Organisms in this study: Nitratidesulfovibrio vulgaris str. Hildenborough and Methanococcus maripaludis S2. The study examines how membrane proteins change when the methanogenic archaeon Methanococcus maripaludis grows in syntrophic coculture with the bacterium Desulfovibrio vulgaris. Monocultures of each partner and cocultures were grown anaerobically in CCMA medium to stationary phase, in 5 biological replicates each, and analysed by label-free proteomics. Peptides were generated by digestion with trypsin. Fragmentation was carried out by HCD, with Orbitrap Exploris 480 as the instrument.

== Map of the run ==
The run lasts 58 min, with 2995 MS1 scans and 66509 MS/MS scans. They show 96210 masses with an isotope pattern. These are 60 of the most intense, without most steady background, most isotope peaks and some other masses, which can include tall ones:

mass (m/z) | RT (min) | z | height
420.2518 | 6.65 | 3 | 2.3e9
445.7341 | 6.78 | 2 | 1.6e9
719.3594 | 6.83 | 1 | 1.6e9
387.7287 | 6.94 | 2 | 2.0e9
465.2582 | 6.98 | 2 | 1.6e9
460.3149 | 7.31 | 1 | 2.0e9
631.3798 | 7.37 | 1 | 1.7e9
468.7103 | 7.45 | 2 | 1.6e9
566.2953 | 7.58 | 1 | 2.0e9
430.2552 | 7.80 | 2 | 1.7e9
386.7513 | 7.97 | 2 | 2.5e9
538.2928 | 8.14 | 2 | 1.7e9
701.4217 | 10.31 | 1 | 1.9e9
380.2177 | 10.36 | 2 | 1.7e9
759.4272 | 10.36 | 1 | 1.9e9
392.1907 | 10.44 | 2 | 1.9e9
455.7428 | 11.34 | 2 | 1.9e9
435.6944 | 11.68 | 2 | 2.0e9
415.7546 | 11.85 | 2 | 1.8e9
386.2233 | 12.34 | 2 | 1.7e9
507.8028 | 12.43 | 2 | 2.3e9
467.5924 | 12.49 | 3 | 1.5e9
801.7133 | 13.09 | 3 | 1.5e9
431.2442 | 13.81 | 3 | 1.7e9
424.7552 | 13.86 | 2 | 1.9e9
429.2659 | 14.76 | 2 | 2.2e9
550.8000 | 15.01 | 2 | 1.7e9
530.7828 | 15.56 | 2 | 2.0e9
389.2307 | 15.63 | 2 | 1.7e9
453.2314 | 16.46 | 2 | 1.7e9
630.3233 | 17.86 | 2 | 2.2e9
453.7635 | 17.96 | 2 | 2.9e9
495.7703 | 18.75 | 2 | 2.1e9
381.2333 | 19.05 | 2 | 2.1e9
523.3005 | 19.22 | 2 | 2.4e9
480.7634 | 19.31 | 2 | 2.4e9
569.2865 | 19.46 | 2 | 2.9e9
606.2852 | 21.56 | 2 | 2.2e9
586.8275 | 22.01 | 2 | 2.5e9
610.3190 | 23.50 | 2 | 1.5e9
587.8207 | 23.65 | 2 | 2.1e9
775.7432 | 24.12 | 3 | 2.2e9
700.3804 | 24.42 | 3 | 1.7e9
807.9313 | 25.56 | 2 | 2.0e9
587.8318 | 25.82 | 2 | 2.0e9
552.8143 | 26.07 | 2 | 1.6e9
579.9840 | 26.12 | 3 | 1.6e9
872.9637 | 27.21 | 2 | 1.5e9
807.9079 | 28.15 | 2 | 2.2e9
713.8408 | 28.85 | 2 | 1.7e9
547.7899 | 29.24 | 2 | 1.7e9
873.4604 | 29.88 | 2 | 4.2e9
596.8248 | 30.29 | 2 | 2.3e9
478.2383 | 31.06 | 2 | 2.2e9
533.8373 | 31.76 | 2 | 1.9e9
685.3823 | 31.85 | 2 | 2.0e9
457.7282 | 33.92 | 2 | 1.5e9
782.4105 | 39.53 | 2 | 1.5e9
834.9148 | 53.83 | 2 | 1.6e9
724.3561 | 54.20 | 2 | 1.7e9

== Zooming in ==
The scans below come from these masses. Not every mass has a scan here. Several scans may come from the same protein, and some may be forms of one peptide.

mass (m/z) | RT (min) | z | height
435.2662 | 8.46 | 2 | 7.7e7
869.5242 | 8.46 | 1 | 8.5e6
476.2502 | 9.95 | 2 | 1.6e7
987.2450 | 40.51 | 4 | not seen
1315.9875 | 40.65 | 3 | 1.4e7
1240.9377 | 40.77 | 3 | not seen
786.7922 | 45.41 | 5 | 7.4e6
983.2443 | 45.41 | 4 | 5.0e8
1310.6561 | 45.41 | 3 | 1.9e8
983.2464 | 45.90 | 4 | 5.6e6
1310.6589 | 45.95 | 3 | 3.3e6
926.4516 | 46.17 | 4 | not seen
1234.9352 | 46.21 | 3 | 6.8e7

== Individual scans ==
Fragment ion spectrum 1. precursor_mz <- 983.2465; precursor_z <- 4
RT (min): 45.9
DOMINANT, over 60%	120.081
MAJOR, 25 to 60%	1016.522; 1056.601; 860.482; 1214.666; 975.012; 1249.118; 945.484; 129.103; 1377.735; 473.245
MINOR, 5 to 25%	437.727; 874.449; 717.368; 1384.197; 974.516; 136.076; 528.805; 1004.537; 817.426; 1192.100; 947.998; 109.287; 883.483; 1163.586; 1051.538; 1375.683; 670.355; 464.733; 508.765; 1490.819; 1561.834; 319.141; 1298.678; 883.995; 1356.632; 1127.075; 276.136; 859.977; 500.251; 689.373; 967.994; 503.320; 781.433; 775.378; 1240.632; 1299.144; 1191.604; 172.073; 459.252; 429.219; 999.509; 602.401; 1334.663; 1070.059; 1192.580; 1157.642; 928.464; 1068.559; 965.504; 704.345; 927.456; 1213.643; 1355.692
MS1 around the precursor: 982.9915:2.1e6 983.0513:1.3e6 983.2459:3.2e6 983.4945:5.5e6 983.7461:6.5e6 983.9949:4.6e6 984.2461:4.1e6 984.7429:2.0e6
Fragment matches: y4 at 503.320, y9 at 1056.601, y9 2+ at 528.805, y10 at 1157.642, y11 at 1214.666, y12 at 1377.735, y12 2+ at 689.373, y13 at 1490.819, y14 at 1561.834, y14 2+ at 781.433, y16 2+ at 883.483, y17 2+ at 947.998, y18 2+ at 1004.537, y19 2+ at 1070.059, y20 2+ at 1127.075, y21 2+ at 1191.604, y22 2+ at 1249.118, y24 2+ at 1355.692, y25 2+ at 1384.197, b7 at 670.355, b8 at 817.426, b9 at 874.449, b9 2+ at 437.727, b10 at 945.484, b10 2+ at 473.245, b11 at 1016.522, b11 2+ at 508.765, b12 at 1163.586, b14 at 1334.663, b15 2+ at 717.368, y1-H2O at 129.103, y25-NH3 2+ at 1375.683, b9-NH3 2+ at 429.219, b10-NH3 at 928.464, b10-NH3 2+ at 464.733, b11-NH3 at 999.509, b11-NH3 2+ at 500.251, int(GN) at 172.073, int(FGA) at 276.136, int(GNF) at 319.141, F immonium at 120.081, Y immonium at 136.076, y21 2+ 13C at 1192.100
Best candidate: AGLKEGNFGAAFGNVDENMLEGFALYGTPEEVVEKVK
How sure: 99%
Other contenders: none found

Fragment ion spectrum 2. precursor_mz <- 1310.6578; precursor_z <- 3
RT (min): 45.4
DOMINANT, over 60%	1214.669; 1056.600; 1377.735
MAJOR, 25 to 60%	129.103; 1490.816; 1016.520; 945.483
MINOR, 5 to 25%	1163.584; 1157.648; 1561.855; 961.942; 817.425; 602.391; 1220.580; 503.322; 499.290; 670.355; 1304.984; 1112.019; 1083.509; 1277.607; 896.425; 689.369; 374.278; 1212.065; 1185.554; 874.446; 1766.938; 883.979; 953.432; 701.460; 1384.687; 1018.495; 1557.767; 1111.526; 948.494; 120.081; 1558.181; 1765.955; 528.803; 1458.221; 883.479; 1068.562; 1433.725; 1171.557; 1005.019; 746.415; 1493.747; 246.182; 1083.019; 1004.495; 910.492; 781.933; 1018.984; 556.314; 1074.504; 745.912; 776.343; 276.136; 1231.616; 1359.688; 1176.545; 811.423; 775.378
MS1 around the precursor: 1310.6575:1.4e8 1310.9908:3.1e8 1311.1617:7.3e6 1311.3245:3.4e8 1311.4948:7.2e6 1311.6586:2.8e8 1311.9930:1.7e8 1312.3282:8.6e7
The same neutral mass as scan 1, at another charge. Recurring here: that scan's y9 2+, y10, y11, y12, y12 2+, y13, y14 and y16 2+.
Fragment matches: y2 at 246.182, y3 at 374.278, y4 at 503.322, y5 at 602.391, y6 at 701.460, y9 at 1056.600, y9 2+ at 528.803, y10 at 1157.648, y11 at 1214.669, y12 at 1377.735, y12 2+ at 689.369, y13 at 1490.816, y13 2+ at 745.912, y14 at 1561.855, y16 at 1765.955, y16 2+ at 883.479, b5 at 499.290, b6 at 556.314, b7 at 670.355, b8 at 817.425, b9 at 874.446, b10 at 945.483, b11 at 1016.520, b12 at 1163.584, b15 at 1433.725, b18 2+ at 896.425, b19 2+ at 961.942, b20 2+ at 1018.495, b22 2+ at 1111.526, b24 2+ at 1220.580, y1-H2O at 129.103, b19-NH3 2+ at 953.432, b21-NH3 2+ at 1074.504, b23-NH3 2+ at 1176.545, b24-NH3 2+ at 1212.065, precursor-NH3 3+ at 1304.984, int(FGA) at 276.136, F immonium at 120.081, y13 2+ 13C at 746.415, y16 2+ 13C at 883.979, b22 2+ 13C at 1112.019
Best candidate: AGLKEGNFGAAFGNVDENMLEGFALYGTPEEVVEKVK
How sure: 99%
Other contenders: none found

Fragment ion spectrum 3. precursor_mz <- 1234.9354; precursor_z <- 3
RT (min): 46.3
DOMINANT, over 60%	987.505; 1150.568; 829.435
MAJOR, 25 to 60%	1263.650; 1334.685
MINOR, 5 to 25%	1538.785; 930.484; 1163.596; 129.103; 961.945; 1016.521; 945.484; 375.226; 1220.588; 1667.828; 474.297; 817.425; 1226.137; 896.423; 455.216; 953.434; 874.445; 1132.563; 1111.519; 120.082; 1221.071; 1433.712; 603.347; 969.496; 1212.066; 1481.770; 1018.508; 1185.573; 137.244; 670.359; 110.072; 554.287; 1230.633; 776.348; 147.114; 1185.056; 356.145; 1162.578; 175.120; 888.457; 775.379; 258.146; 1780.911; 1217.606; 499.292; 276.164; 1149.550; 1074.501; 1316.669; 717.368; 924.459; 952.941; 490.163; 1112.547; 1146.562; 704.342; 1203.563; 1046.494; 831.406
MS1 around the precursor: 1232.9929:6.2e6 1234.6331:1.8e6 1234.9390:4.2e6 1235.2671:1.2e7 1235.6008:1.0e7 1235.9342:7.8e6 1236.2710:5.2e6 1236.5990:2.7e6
Against scan 2, the neutral mass is about 227.17 Da lighter. Shared peaks include that scan's b8, b9, b10, b11, b12, b18 2+, b19 2+ and b22 2+. Shifted by that mass: scan 2's y3 to 147.114 (y1 here), y5 to 375.226 (y3 here), y6 to 474.297 (y4 here), y9 to 829.435 (y7 here), y10 to 930.484 (y8 here).
Fragment matches: y1 at 147.114, y3 at 375.226, y4 at 474.297, y7 at 829.435, y8 at 930.484, y9 at 987.505, y10 at 1150.568, y11 at 1263.650, y12 at 1334.685, y13 at 1481.770, y14 at 1538.785, y15 at 1667.828, y16 at 1780.911, b5 at 499.292, b7 at 670.359, b8 at 817.425, b9 at 874.445, b10 at 945.484, b11 at 1016.521, b12 at 1163.596, b15 2+ at 717.368, b18 2+ at 896.423, b19 2+ at 961.945, b22 2+ at 1111.519, b23 2+ at 1185.056, y1-H2O at 129.103, y2-H2O at 258.146, y9-H2O at 969.496, y10-H2O at 1132.563, y12-H2O at 1316.669, b12-NH3 at 1146.562, b19-H2O 2+ at 952.941, b19-NH3 2+ at 953.434, b21-NH3 2+ at 1074.501, b24-NH3 2+ at 1212.066, int(PEE) at 356.145, int(PEEV) at 455.216, int(DENM) at 490.163, int(PEEVV) at 554.287, F immonium at 120.082
Best candidate: AGLKEGNFGAAFGNVDENMLEGFALYGTPEEVVEK
How sure: 99%
Other contenders: none found

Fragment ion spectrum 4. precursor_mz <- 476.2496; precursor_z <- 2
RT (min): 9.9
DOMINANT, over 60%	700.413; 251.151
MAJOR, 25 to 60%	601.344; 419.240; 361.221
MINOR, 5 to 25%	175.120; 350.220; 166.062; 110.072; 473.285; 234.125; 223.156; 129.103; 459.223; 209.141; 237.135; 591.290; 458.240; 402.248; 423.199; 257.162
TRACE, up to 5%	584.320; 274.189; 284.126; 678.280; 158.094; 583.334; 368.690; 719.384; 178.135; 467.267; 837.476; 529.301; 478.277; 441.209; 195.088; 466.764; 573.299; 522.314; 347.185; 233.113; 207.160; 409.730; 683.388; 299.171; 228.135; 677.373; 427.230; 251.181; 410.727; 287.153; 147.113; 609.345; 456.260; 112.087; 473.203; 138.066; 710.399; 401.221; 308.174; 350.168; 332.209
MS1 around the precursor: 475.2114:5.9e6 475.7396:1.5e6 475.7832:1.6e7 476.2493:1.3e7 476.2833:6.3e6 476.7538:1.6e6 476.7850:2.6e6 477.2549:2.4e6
Fragment matches: y2 at 233.113, y5 at 529.301, b2 at 195.088, b3 at 308.174, b4 at 423.199, b6 at 591.290, b7 at 719.384, b8 2+ at 409.730, b8-NH3 2+ at 401.221, H immonium at 110.072
Best candidate: HGIDPAKVD
How sure: 70%
Other contenders: none found

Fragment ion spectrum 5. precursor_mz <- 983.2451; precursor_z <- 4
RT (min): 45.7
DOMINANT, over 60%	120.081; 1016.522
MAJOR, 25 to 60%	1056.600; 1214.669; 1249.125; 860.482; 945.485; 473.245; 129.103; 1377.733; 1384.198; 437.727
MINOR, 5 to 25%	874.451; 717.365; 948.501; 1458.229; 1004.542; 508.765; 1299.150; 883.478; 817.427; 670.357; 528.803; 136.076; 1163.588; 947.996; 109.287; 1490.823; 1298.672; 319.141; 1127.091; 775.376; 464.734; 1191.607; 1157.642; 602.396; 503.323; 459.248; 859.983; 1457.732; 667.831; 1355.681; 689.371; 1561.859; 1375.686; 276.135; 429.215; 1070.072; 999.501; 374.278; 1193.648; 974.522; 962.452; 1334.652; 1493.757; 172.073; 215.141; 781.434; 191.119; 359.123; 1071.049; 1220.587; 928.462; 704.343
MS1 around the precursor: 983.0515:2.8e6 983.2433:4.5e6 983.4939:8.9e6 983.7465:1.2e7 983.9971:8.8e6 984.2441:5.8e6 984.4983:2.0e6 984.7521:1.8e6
The same neutral mass as scan 2, in a different charge state and at about the same time. Shared peaks include that scan's y9 2+, y10, y11, y12, y12 2+, y13, y14 and y16 2+.
Fragment matches: y3 at 374.278, y4 at 503.323, y5 at 602.396, y9 at 1056.600, y9 2+ at 528.803, y10 at 1157.642, y11 at 1214.669, y12 at 1377.733, y12 2+ at 689.371, y13 at 1490.823, y14 at 1561.859, y14 2+ at 781.434, y16 2+ at 883.478, y17 2+ at 947.996, y18 2+ at 1004.542, y19 2+ at 1070.072, y20 2+ at 1127.091, y21 2+ at 1191.607, y22 2+ at 1249.125, y23 2+ at 1298.672, y24 2+ at 1355.681, y25 2+ at 1384.198, y26 2+ at 1457.732, b7 at 670.357, b8 at 817.427, b9 at 874.451, b9 2+ at 437.727, b10 at 945.485, b10 2+ at 473.245, b11 at 1016.522, b11 2+ at 508.765, b12 at 1163.588, b14 at 1334.652, b14 2+ at 667.831, b15 2+ at 717.365, b24 2+ at 1220.587, y1-H2O at 129.103, y25-NH3 2+ at 1375.686, b9-NH3 2+ at 429.215, b10-NH3 at 928.462, b10-NH3 2+ at 464.734, b11-NH3 at 999.501, int(GN) at 172.073, int(FGA) at 276.135, int(GNF) at 319.141, int(DEN) at 359.123, F immonium at 120.081, Y immonium at 136.076, y17 2+ 13C at 948.501, y26 2+ 13C at 1458.229
Best candidate: AGLKEGNFGAAFGNVDENMLEGFALYGTPEEVVEKVK
How sure: 99%
Other contenders: none found

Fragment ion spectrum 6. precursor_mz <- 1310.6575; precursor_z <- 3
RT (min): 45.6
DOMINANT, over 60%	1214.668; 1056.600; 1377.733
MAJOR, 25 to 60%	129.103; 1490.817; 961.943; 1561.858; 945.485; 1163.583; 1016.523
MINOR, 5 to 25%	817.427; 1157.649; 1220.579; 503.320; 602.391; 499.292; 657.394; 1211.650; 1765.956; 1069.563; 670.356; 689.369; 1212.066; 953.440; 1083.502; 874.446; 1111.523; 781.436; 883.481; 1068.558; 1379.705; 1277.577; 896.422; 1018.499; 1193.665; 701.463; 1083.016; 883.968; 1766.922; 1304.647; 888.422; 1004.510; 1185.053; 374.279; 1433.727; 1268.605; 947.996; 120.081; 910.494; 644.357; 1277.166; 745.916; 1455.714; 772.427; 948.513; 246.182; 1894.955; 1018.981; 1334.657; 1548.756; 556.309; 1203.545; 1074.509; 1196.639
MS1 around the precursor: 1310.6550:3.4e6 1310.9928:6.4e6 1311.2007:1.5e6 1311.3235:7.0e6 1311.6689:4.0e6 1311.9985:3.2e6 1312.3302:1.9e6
The same neutral mass as scan 5, in a different charge state and at about the same time. Shared peaks include that scan's y11, y12, y12 2+, y13, y14, y14 2+, y16 2+ and y17 2+.
Fragment matches: y2 at 246.182, y3 at 374.279, y4 at 503.320, y5 at 602.391, y6 at 701.463, y9 at 1056.600, y10 at 1157.649, y11 at 1214.668, y12 at 1377.733, y12 2+ at 689.369, y13 at 1490.817, y13 2+ at 745.916, y14 at 1561.858, y14 2+ at 781.436, y16 at 1765.956, y16 2+ at 883.481, y17 2+ at 947.996, b5 at 499.292, b6 at 556.309, b7 at 670.356, b8 at 817.427, b9 at 874.446, b10 at 945.485, b11 at 1016.523, b12 at 1163.583, b14 at 1334.657, b15 at 1433.727, b16 at 1548.756, b18 2+ at 896.422, b19 2+ at 961.943, b20 2+ at 1018.499, b21 2+ at 1083.016, b22 2+ at 1111.523, b23 2+ at 1185.053, b24 2+ at 1220.579, y1-H2O at 129.103, y14-H2O 2+ at 772.427, b19-NH3 2+ at 953.440, b21-NH3 2+ at 1074.509, b24-NH3 2+ at 1212.066, b25-NH3 2+ at 1268.605, precursor-H2O 3+ at 1304.647, F immonium at 120.081
Best candidate: AGLKEGNFGAAFGNVDENMLEGFALYGTPEEVVEKVK
How sure: 99%
Other contenders: none found

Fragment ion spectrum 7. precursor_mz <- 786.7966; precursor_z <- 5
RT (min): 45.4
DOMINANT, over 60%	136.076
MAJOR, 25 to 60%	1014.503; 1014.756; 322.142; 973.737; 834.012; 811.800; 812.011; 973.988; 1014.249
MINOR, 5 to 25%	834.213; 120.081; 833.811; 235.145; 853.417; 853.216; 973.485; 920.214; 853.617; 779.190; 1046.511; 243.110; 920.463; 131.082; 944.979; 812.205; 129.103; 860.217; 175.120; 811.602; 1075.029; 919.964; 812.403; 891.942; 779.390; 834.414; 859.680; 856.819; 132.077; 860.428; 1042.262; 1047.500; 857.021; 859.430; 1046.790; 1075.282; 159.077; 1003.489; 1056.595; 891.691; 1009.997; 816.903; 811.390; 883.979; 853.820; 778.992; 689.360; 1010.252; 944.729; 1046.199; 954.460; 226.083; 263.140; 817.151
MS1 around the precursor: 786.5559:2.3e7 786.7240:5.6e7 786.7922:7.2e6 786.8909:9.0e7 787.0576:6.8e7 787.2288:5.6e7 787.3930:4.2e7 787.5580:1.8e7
Fragment matches: y9 at 1056.595, y12 2+ at 689.360, y1-H2O at 129.103, F immonium at 120.081, Y immonium at 136.076
Best candidate: AGLKEGNFGAAFGNVDENMLEGFALYGTPEEVVEKVK
How sure: 60%
Other contenders: none found

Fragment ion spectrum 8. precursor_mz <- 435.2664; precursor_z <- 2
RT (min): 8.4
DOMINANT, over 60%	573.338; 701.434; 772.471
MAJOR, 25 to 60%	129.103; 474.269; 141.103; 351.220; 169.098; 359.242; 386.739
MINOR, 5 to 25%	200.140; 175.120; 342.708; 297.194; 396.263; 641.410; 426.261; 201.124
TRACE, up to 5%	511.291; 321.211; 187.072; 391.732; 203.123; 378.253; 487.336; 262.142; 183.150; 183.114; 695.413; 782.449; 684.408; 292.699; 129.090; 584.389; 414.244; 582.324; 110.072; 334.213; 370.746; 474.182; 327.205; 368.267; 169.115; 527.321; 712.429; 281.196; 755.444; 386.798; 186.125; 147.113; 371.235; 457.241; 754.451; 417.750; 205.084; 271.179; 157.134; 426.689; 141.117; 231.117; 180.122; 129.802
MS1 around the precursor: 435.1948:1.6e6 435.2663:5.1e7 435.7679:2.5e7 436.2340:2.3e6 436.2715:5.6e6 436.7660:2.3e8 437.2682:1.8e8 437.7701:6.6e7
Fragment matches: y1 at 175.120, y3 at 359.242, y4 at 474.269, y5 at 573.338, y6 at 701.434, y6 2+ at 351.220, y7 at 772.471, y7 2+ at 386.739, b2 at 169.098, b3 at 297.194, b4 at 396.263, b5 at 511.291, b6 at 582.324, b7 at 695.413, y2-NH3 at 271.179, y4-NH3 at 457.241, y6-NH3 at 684.408, y6-NH3 2+ at 342.708, y7-NH3 at 755.444, b4-H2O at 378.253, a2 at 141.103, a4 at 368.267, precursor-H2O 2+ at 426.261, int(DA) at 187.072, int(AK) at 200.140
Best candidate: PAKVDAIR
How sure: 99%
Other contenders: none found

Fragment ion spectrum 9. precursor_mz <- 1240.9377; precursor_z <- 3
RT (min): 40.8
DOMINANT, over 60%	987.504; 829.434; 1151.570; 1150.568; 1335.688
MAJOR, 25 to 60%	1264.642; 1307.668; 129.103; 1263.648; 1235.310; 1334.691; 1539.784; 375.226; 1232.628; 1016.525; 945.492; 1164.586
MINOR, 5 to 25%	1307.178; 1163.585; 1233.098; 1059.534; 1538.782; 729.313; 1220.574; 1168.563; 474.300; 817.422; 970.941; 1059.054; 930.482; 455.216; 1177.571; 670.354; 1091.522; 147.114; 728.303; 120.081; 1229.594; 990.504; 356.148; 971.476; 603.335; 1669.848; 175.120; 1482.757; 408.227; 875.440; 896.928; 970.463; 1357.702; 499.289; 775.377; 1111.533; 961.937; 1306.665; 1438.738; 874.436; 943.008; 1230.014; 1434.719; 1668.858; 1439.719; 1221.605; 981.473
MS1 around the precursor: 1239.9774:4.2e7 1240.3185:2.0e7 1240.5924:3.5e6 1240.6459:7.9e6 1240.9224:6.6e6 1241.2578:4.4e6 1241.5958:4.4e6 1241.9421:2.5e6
Fragment matches: y1 at 147.114, y3 at 375.226, y4 at 474.300, y5 at 603.335, y7 at 829.434, y8 at 930.482, y9 at 987.504, y10 at 1150.568, y11 at 1263.648, y12 at 1334.691, y14 at 1538.782, b5 at 499.289, b7 at 670.354, b8 at 817.422, b9 at 874.436, b10 at 945.492, b11 at 1016.525, b12 at 1163.585, y1-H2O at 129.103, y9-NH3 at 970.463, int(PEE) at 356.148, int(PEEV) at 455.216, F immonium at 120.081, b9 13C at 875.440, y10 13C at 1151.570, b12 13C at 1164.586, y11 13C at 1264.642, y12 13C at 1335.688, y14 13C at 1539.784
Best candidate: AGLKEGNFGAAFGNVDENM[+15.9949]LEGFALYGTPEEVVEK as its M+2 isotope
How sure: 50%
Other contenders: AGLKEGNFGAAFGN[+0.9840]VDENM[+15.9949]LEGFALYGTPEEVVEK as its M+1 isotope [40%]; AGLKEGNFGAAFGNVDEN[+0.9840]M[+15.9949]LEGFALYGTPEEVVEK as its M+1 isotope [5%]
The extra dalton could be deamidation or an isotope peak.

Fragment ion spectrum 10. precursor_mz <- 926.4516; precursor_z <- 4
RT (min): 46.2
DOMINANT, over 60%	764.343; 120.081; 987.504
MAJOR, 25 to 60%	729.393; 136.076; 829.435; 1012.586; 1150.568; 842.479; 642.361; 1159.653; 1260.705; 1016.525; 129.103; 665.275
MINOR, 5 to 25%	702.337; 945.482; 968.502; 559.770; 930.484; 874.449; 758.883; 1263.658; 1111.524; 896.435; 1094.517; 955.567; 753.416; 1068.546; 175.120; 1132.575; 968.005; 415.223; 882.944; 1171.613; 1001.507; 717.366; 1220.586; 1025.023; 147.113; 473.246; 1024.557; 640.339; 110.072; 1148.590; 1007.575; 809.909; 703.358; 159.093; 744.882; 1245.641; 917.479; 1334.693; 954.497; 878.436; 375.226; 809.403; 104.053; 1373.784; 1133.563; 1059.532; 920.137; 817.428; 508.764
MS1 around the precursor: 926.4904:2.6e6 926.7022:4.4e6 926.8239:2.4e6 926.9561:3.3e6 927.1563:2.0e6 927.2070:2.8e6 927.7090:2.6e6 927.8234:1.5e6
The same neutral mass as scan 3, in a different charge state and at about the same time. Recurring here: scan 3's y1, y3, y7, y8, y9, y10, y11 and y12.
Fragment matches: y1 at 147.113, y3 at 375.226, y7 at 829.435, y7 2+ at 415.223, y8 at 930.484, y9 at 987.504, y10 at 1150.568, y11 at 1263.658, y12 at 1334.693, b8 at 817.428, b9 at 874.449, b10 at 945.482, b10 2+ at 473.246, b11 at 1016.525, b11 2+ at 508.764, b15 2+ at 717.366, b18 2+ at 896.435, b22 2+ at 1111.524, b24 2+ at 1220.586, y1-H2O at 129.103, y11-H2O at 1245.641, M immonium at 104.053, F immonium at 120.081, Y immonium at 136.076
Best candidate: AGLKEGNFGAAFGNVDENMLEGFALYGTPEEVVEK
How sure: 90%
Other contenders: none found

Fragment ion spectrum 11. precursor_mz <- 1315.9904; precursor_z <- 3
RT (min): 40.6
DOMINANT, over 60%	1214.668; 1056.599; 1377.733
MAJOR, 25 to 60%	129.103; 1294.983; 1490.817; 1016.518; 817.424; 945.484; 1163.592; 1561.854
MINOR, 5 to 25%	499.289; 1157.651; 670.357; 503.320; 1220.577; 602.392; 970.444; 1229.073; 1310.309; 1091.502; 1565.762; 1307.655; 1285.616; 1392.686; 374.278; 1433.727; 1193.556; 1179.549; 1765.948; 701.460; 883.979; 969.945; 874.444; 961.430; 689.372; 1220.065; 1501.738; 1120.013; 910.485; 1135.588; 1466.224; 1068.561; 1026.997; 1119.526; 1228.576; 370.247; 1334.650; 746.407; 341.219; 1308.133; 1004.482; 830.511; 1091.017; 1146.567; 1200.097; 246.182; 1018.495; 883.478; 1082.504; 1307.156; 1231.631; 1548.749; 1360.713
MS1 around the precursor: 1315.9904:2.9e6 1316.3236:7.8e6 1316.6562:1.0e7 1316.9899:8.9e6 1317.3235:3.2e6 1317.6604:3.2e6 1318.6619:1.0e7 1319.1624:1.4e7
Relative to scan 1, the neutral mass is about 15.99 Da heavier. Shared peaks include scan 1's y9, y10, y11, y12, y12 2+, y13, y14 and y16 2+.
Fragment matches: y2 at 246.182, y3 at 374.278, y4 at 503.320, y5 at 602.392, y6 at 701.460, y7 at 830.511, y9 at 1056.599, y10 at 1157.651, y11 at 1214.668, y12 at 1377.733, y12 2+ at 689.372, y13 at 1490.817, y14 at 1561.854, y16 at 1765.948, y16 2+ at 883.478, b4 at 370.247, b5 at 499.289, b7 at 670.357, b8 at 817.424, b9 at 874.444, b10 at 945.484, b11 at 1016.518, b12 at 1163.592, b14 at 1334.650, b15 at 1433.727, b16 at 1548.749, b19 2+ at 969.945, b21 2+ at 1091.017, b22 2+ at 1119.526, b24 2+ at 1228.576, y1-H2O at 129.103, y12-NH3 at 1360.713, b12-NH3 at 1146.567, b19-NH3 2+ at 961.430, b21-NH3 2+ at 1082.504, b24-NH3 2+ at 1220.065, precursor-NH3 3+ at 1310.309, y16 2+ 13C at 883.979, b19 2+ 13C at 970.444, b24-NH3 2+ 13C at 1220.577, b24 2+ 13C at 1229.073
Best candidate: AGLKEGNFGAAFGNVDENM[+15.9949]LEGFALYGTPEEVVEKVK
How sure: 99%
Other contenders: none found

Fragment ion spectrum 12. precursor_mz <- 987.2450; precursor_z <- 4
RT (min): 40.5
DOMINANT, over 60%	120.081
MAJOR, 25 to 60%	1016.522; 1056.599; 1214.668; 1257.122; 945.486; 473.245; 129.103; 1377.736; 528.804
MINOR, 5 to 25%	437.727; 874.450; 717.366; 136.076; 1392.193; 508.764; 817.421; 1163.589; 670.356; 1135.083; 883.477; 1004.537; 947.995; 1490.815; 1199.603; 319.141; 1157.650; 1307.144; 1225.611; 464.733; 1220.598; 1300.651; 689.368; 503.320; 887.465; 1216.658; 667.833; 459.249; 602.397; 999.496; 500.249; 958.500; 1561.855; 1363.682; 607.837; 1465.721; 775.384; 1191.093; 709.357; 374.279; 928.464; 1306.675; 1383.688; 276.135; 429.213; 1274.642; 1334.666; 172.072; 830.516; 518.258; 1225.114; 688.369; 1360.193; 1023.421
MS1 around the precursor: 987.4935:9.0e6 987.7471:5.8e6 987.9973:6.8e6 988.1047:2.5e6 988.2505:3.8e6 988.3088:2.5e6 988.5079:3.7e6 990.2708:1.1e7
Same neutral mass as scan 11, in a different charge state and at about the same time. Recurring here: scan 11's y9, y10, y11, y12, y12 2+, y13, y14 and y16 2+.
Fragment matches: y3 at 374.279, y4 at 503.320, y5 at 602.397, y9 at 1056.599, y9 2+ at 528.804, y10 at 1157.650, y11 at 1214.668, y11 2+ at 607.837, y12 at 1377.736, y12 2+ at 689.368, y13 at 1490.815, y14 at 1561.855, y16 2+ at 883.477, y17 2+ at 947.995, y18 2+ at 1004.537, y20 2+ at 1135.083, y21 2+ at 1199.603, y22 2+ at 1257.122, y24 2+ at 1363.682, y25 2+ at 1392.193, y25 3+ at 928.464, y26 2+ at 1465.721, b7 at 670.356, b8 at 817.421, b9 at 874.450, b9 2+ at 437.727, b10 at 945.486, b10 2+ at 473.245, b11 at 1016.522, b11 2+ at 508.764, b12 at 1163.589, b14 at 1334.666, b14 2+ at 667.833, b15 2+ at 717.366, y1-H2O at 129.103, y21-NH3 2+ at 1191.093, y22-CH4SO 2+ at 1225.114, y25-CH4SO 2+ at 1360.193, b9-NH3 2+ at 429.213, b10-NH3 2+ at 464.733, b11-NH3 at 999.496, b11-NH3 2+ at 500.249, int(GN) at 172.072, int(FGA) at 276.135, int(GNF) at 319.141, F immonium at 120.081, Y immonium at 136.076, y22-CH4SO 2+ 13C at 1225.611
Best candidate: AGLKEGNFGAAFGNVDENM[+15.9949]LEGFALYGTPEEVVEKVK
How sure: 99%
Other contenders: none found

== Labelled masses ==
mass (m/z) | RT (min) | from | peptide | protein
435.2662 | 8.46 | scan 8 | PAKVDAIR | mer
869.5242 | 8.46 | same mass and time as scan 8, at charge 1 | PAKVDAIR | mer
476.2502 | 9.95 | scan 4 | HGIDPAKVD (uncertain) | mer, if the peptide is right
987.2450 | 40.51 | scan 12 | AGLKEGNFGAAFGNVDENM[+15.9949]LEGFALYGTPEEVVEKVK | mer
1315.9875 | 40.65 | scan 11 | AGLKEGNFGAAFGNVDENM[+15.9949]LEGFALYGTPEEVVEKVK | mer
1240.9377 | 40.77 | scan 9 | AGLKEGNFGAAFGNVDENM[+15.9949]LEGFALYGTPEEVVEK as its M+2 isotope (uncertain) | mer
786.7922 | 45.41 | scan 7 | AGLKEGNFGAAFGNVDENMLEGFALYGTPEEVVEKVK (uncertain) | mer, if the peptide is right
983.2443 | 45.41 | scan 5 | AGLKEGNFGAAFGNVDENMLEGFALYGTPEEVVEKVK | mer
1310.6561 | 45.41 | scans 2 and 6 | AGLKEGNFGAAFGNVDENMLEGFALYGTPEEVVEKVK | mer
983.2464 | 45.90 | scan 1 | AGLKEGNFGAAFGNVDENMLEGFALYGTPEEVVEKVK | mer
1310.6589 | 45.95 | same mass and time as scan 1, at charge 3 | AGLKEGNFGAAFGNVDENMLEGFALYGTPEEVVEKVK | mer
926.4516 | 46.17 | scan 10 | AGLKEGNFGAAFGNVDENMLEGFALYGTPEEVVEK | mer
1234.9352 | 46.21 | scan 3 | AGLKEGNFGAAFGNVDENMLEGFALYGTPEEVVEK | mer

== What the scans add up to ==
- Scans 1, 2, 3, 5, 6, 8, 9, 10, 11 and 12: 3 peptides of 5,10-methylenetetrahydromethanopterin reductase (mer, Q6M159, Methanococcus maripaludis). These scans cover residues 241-285 of its 320 residues. Scans 4 and 7 may belong here too.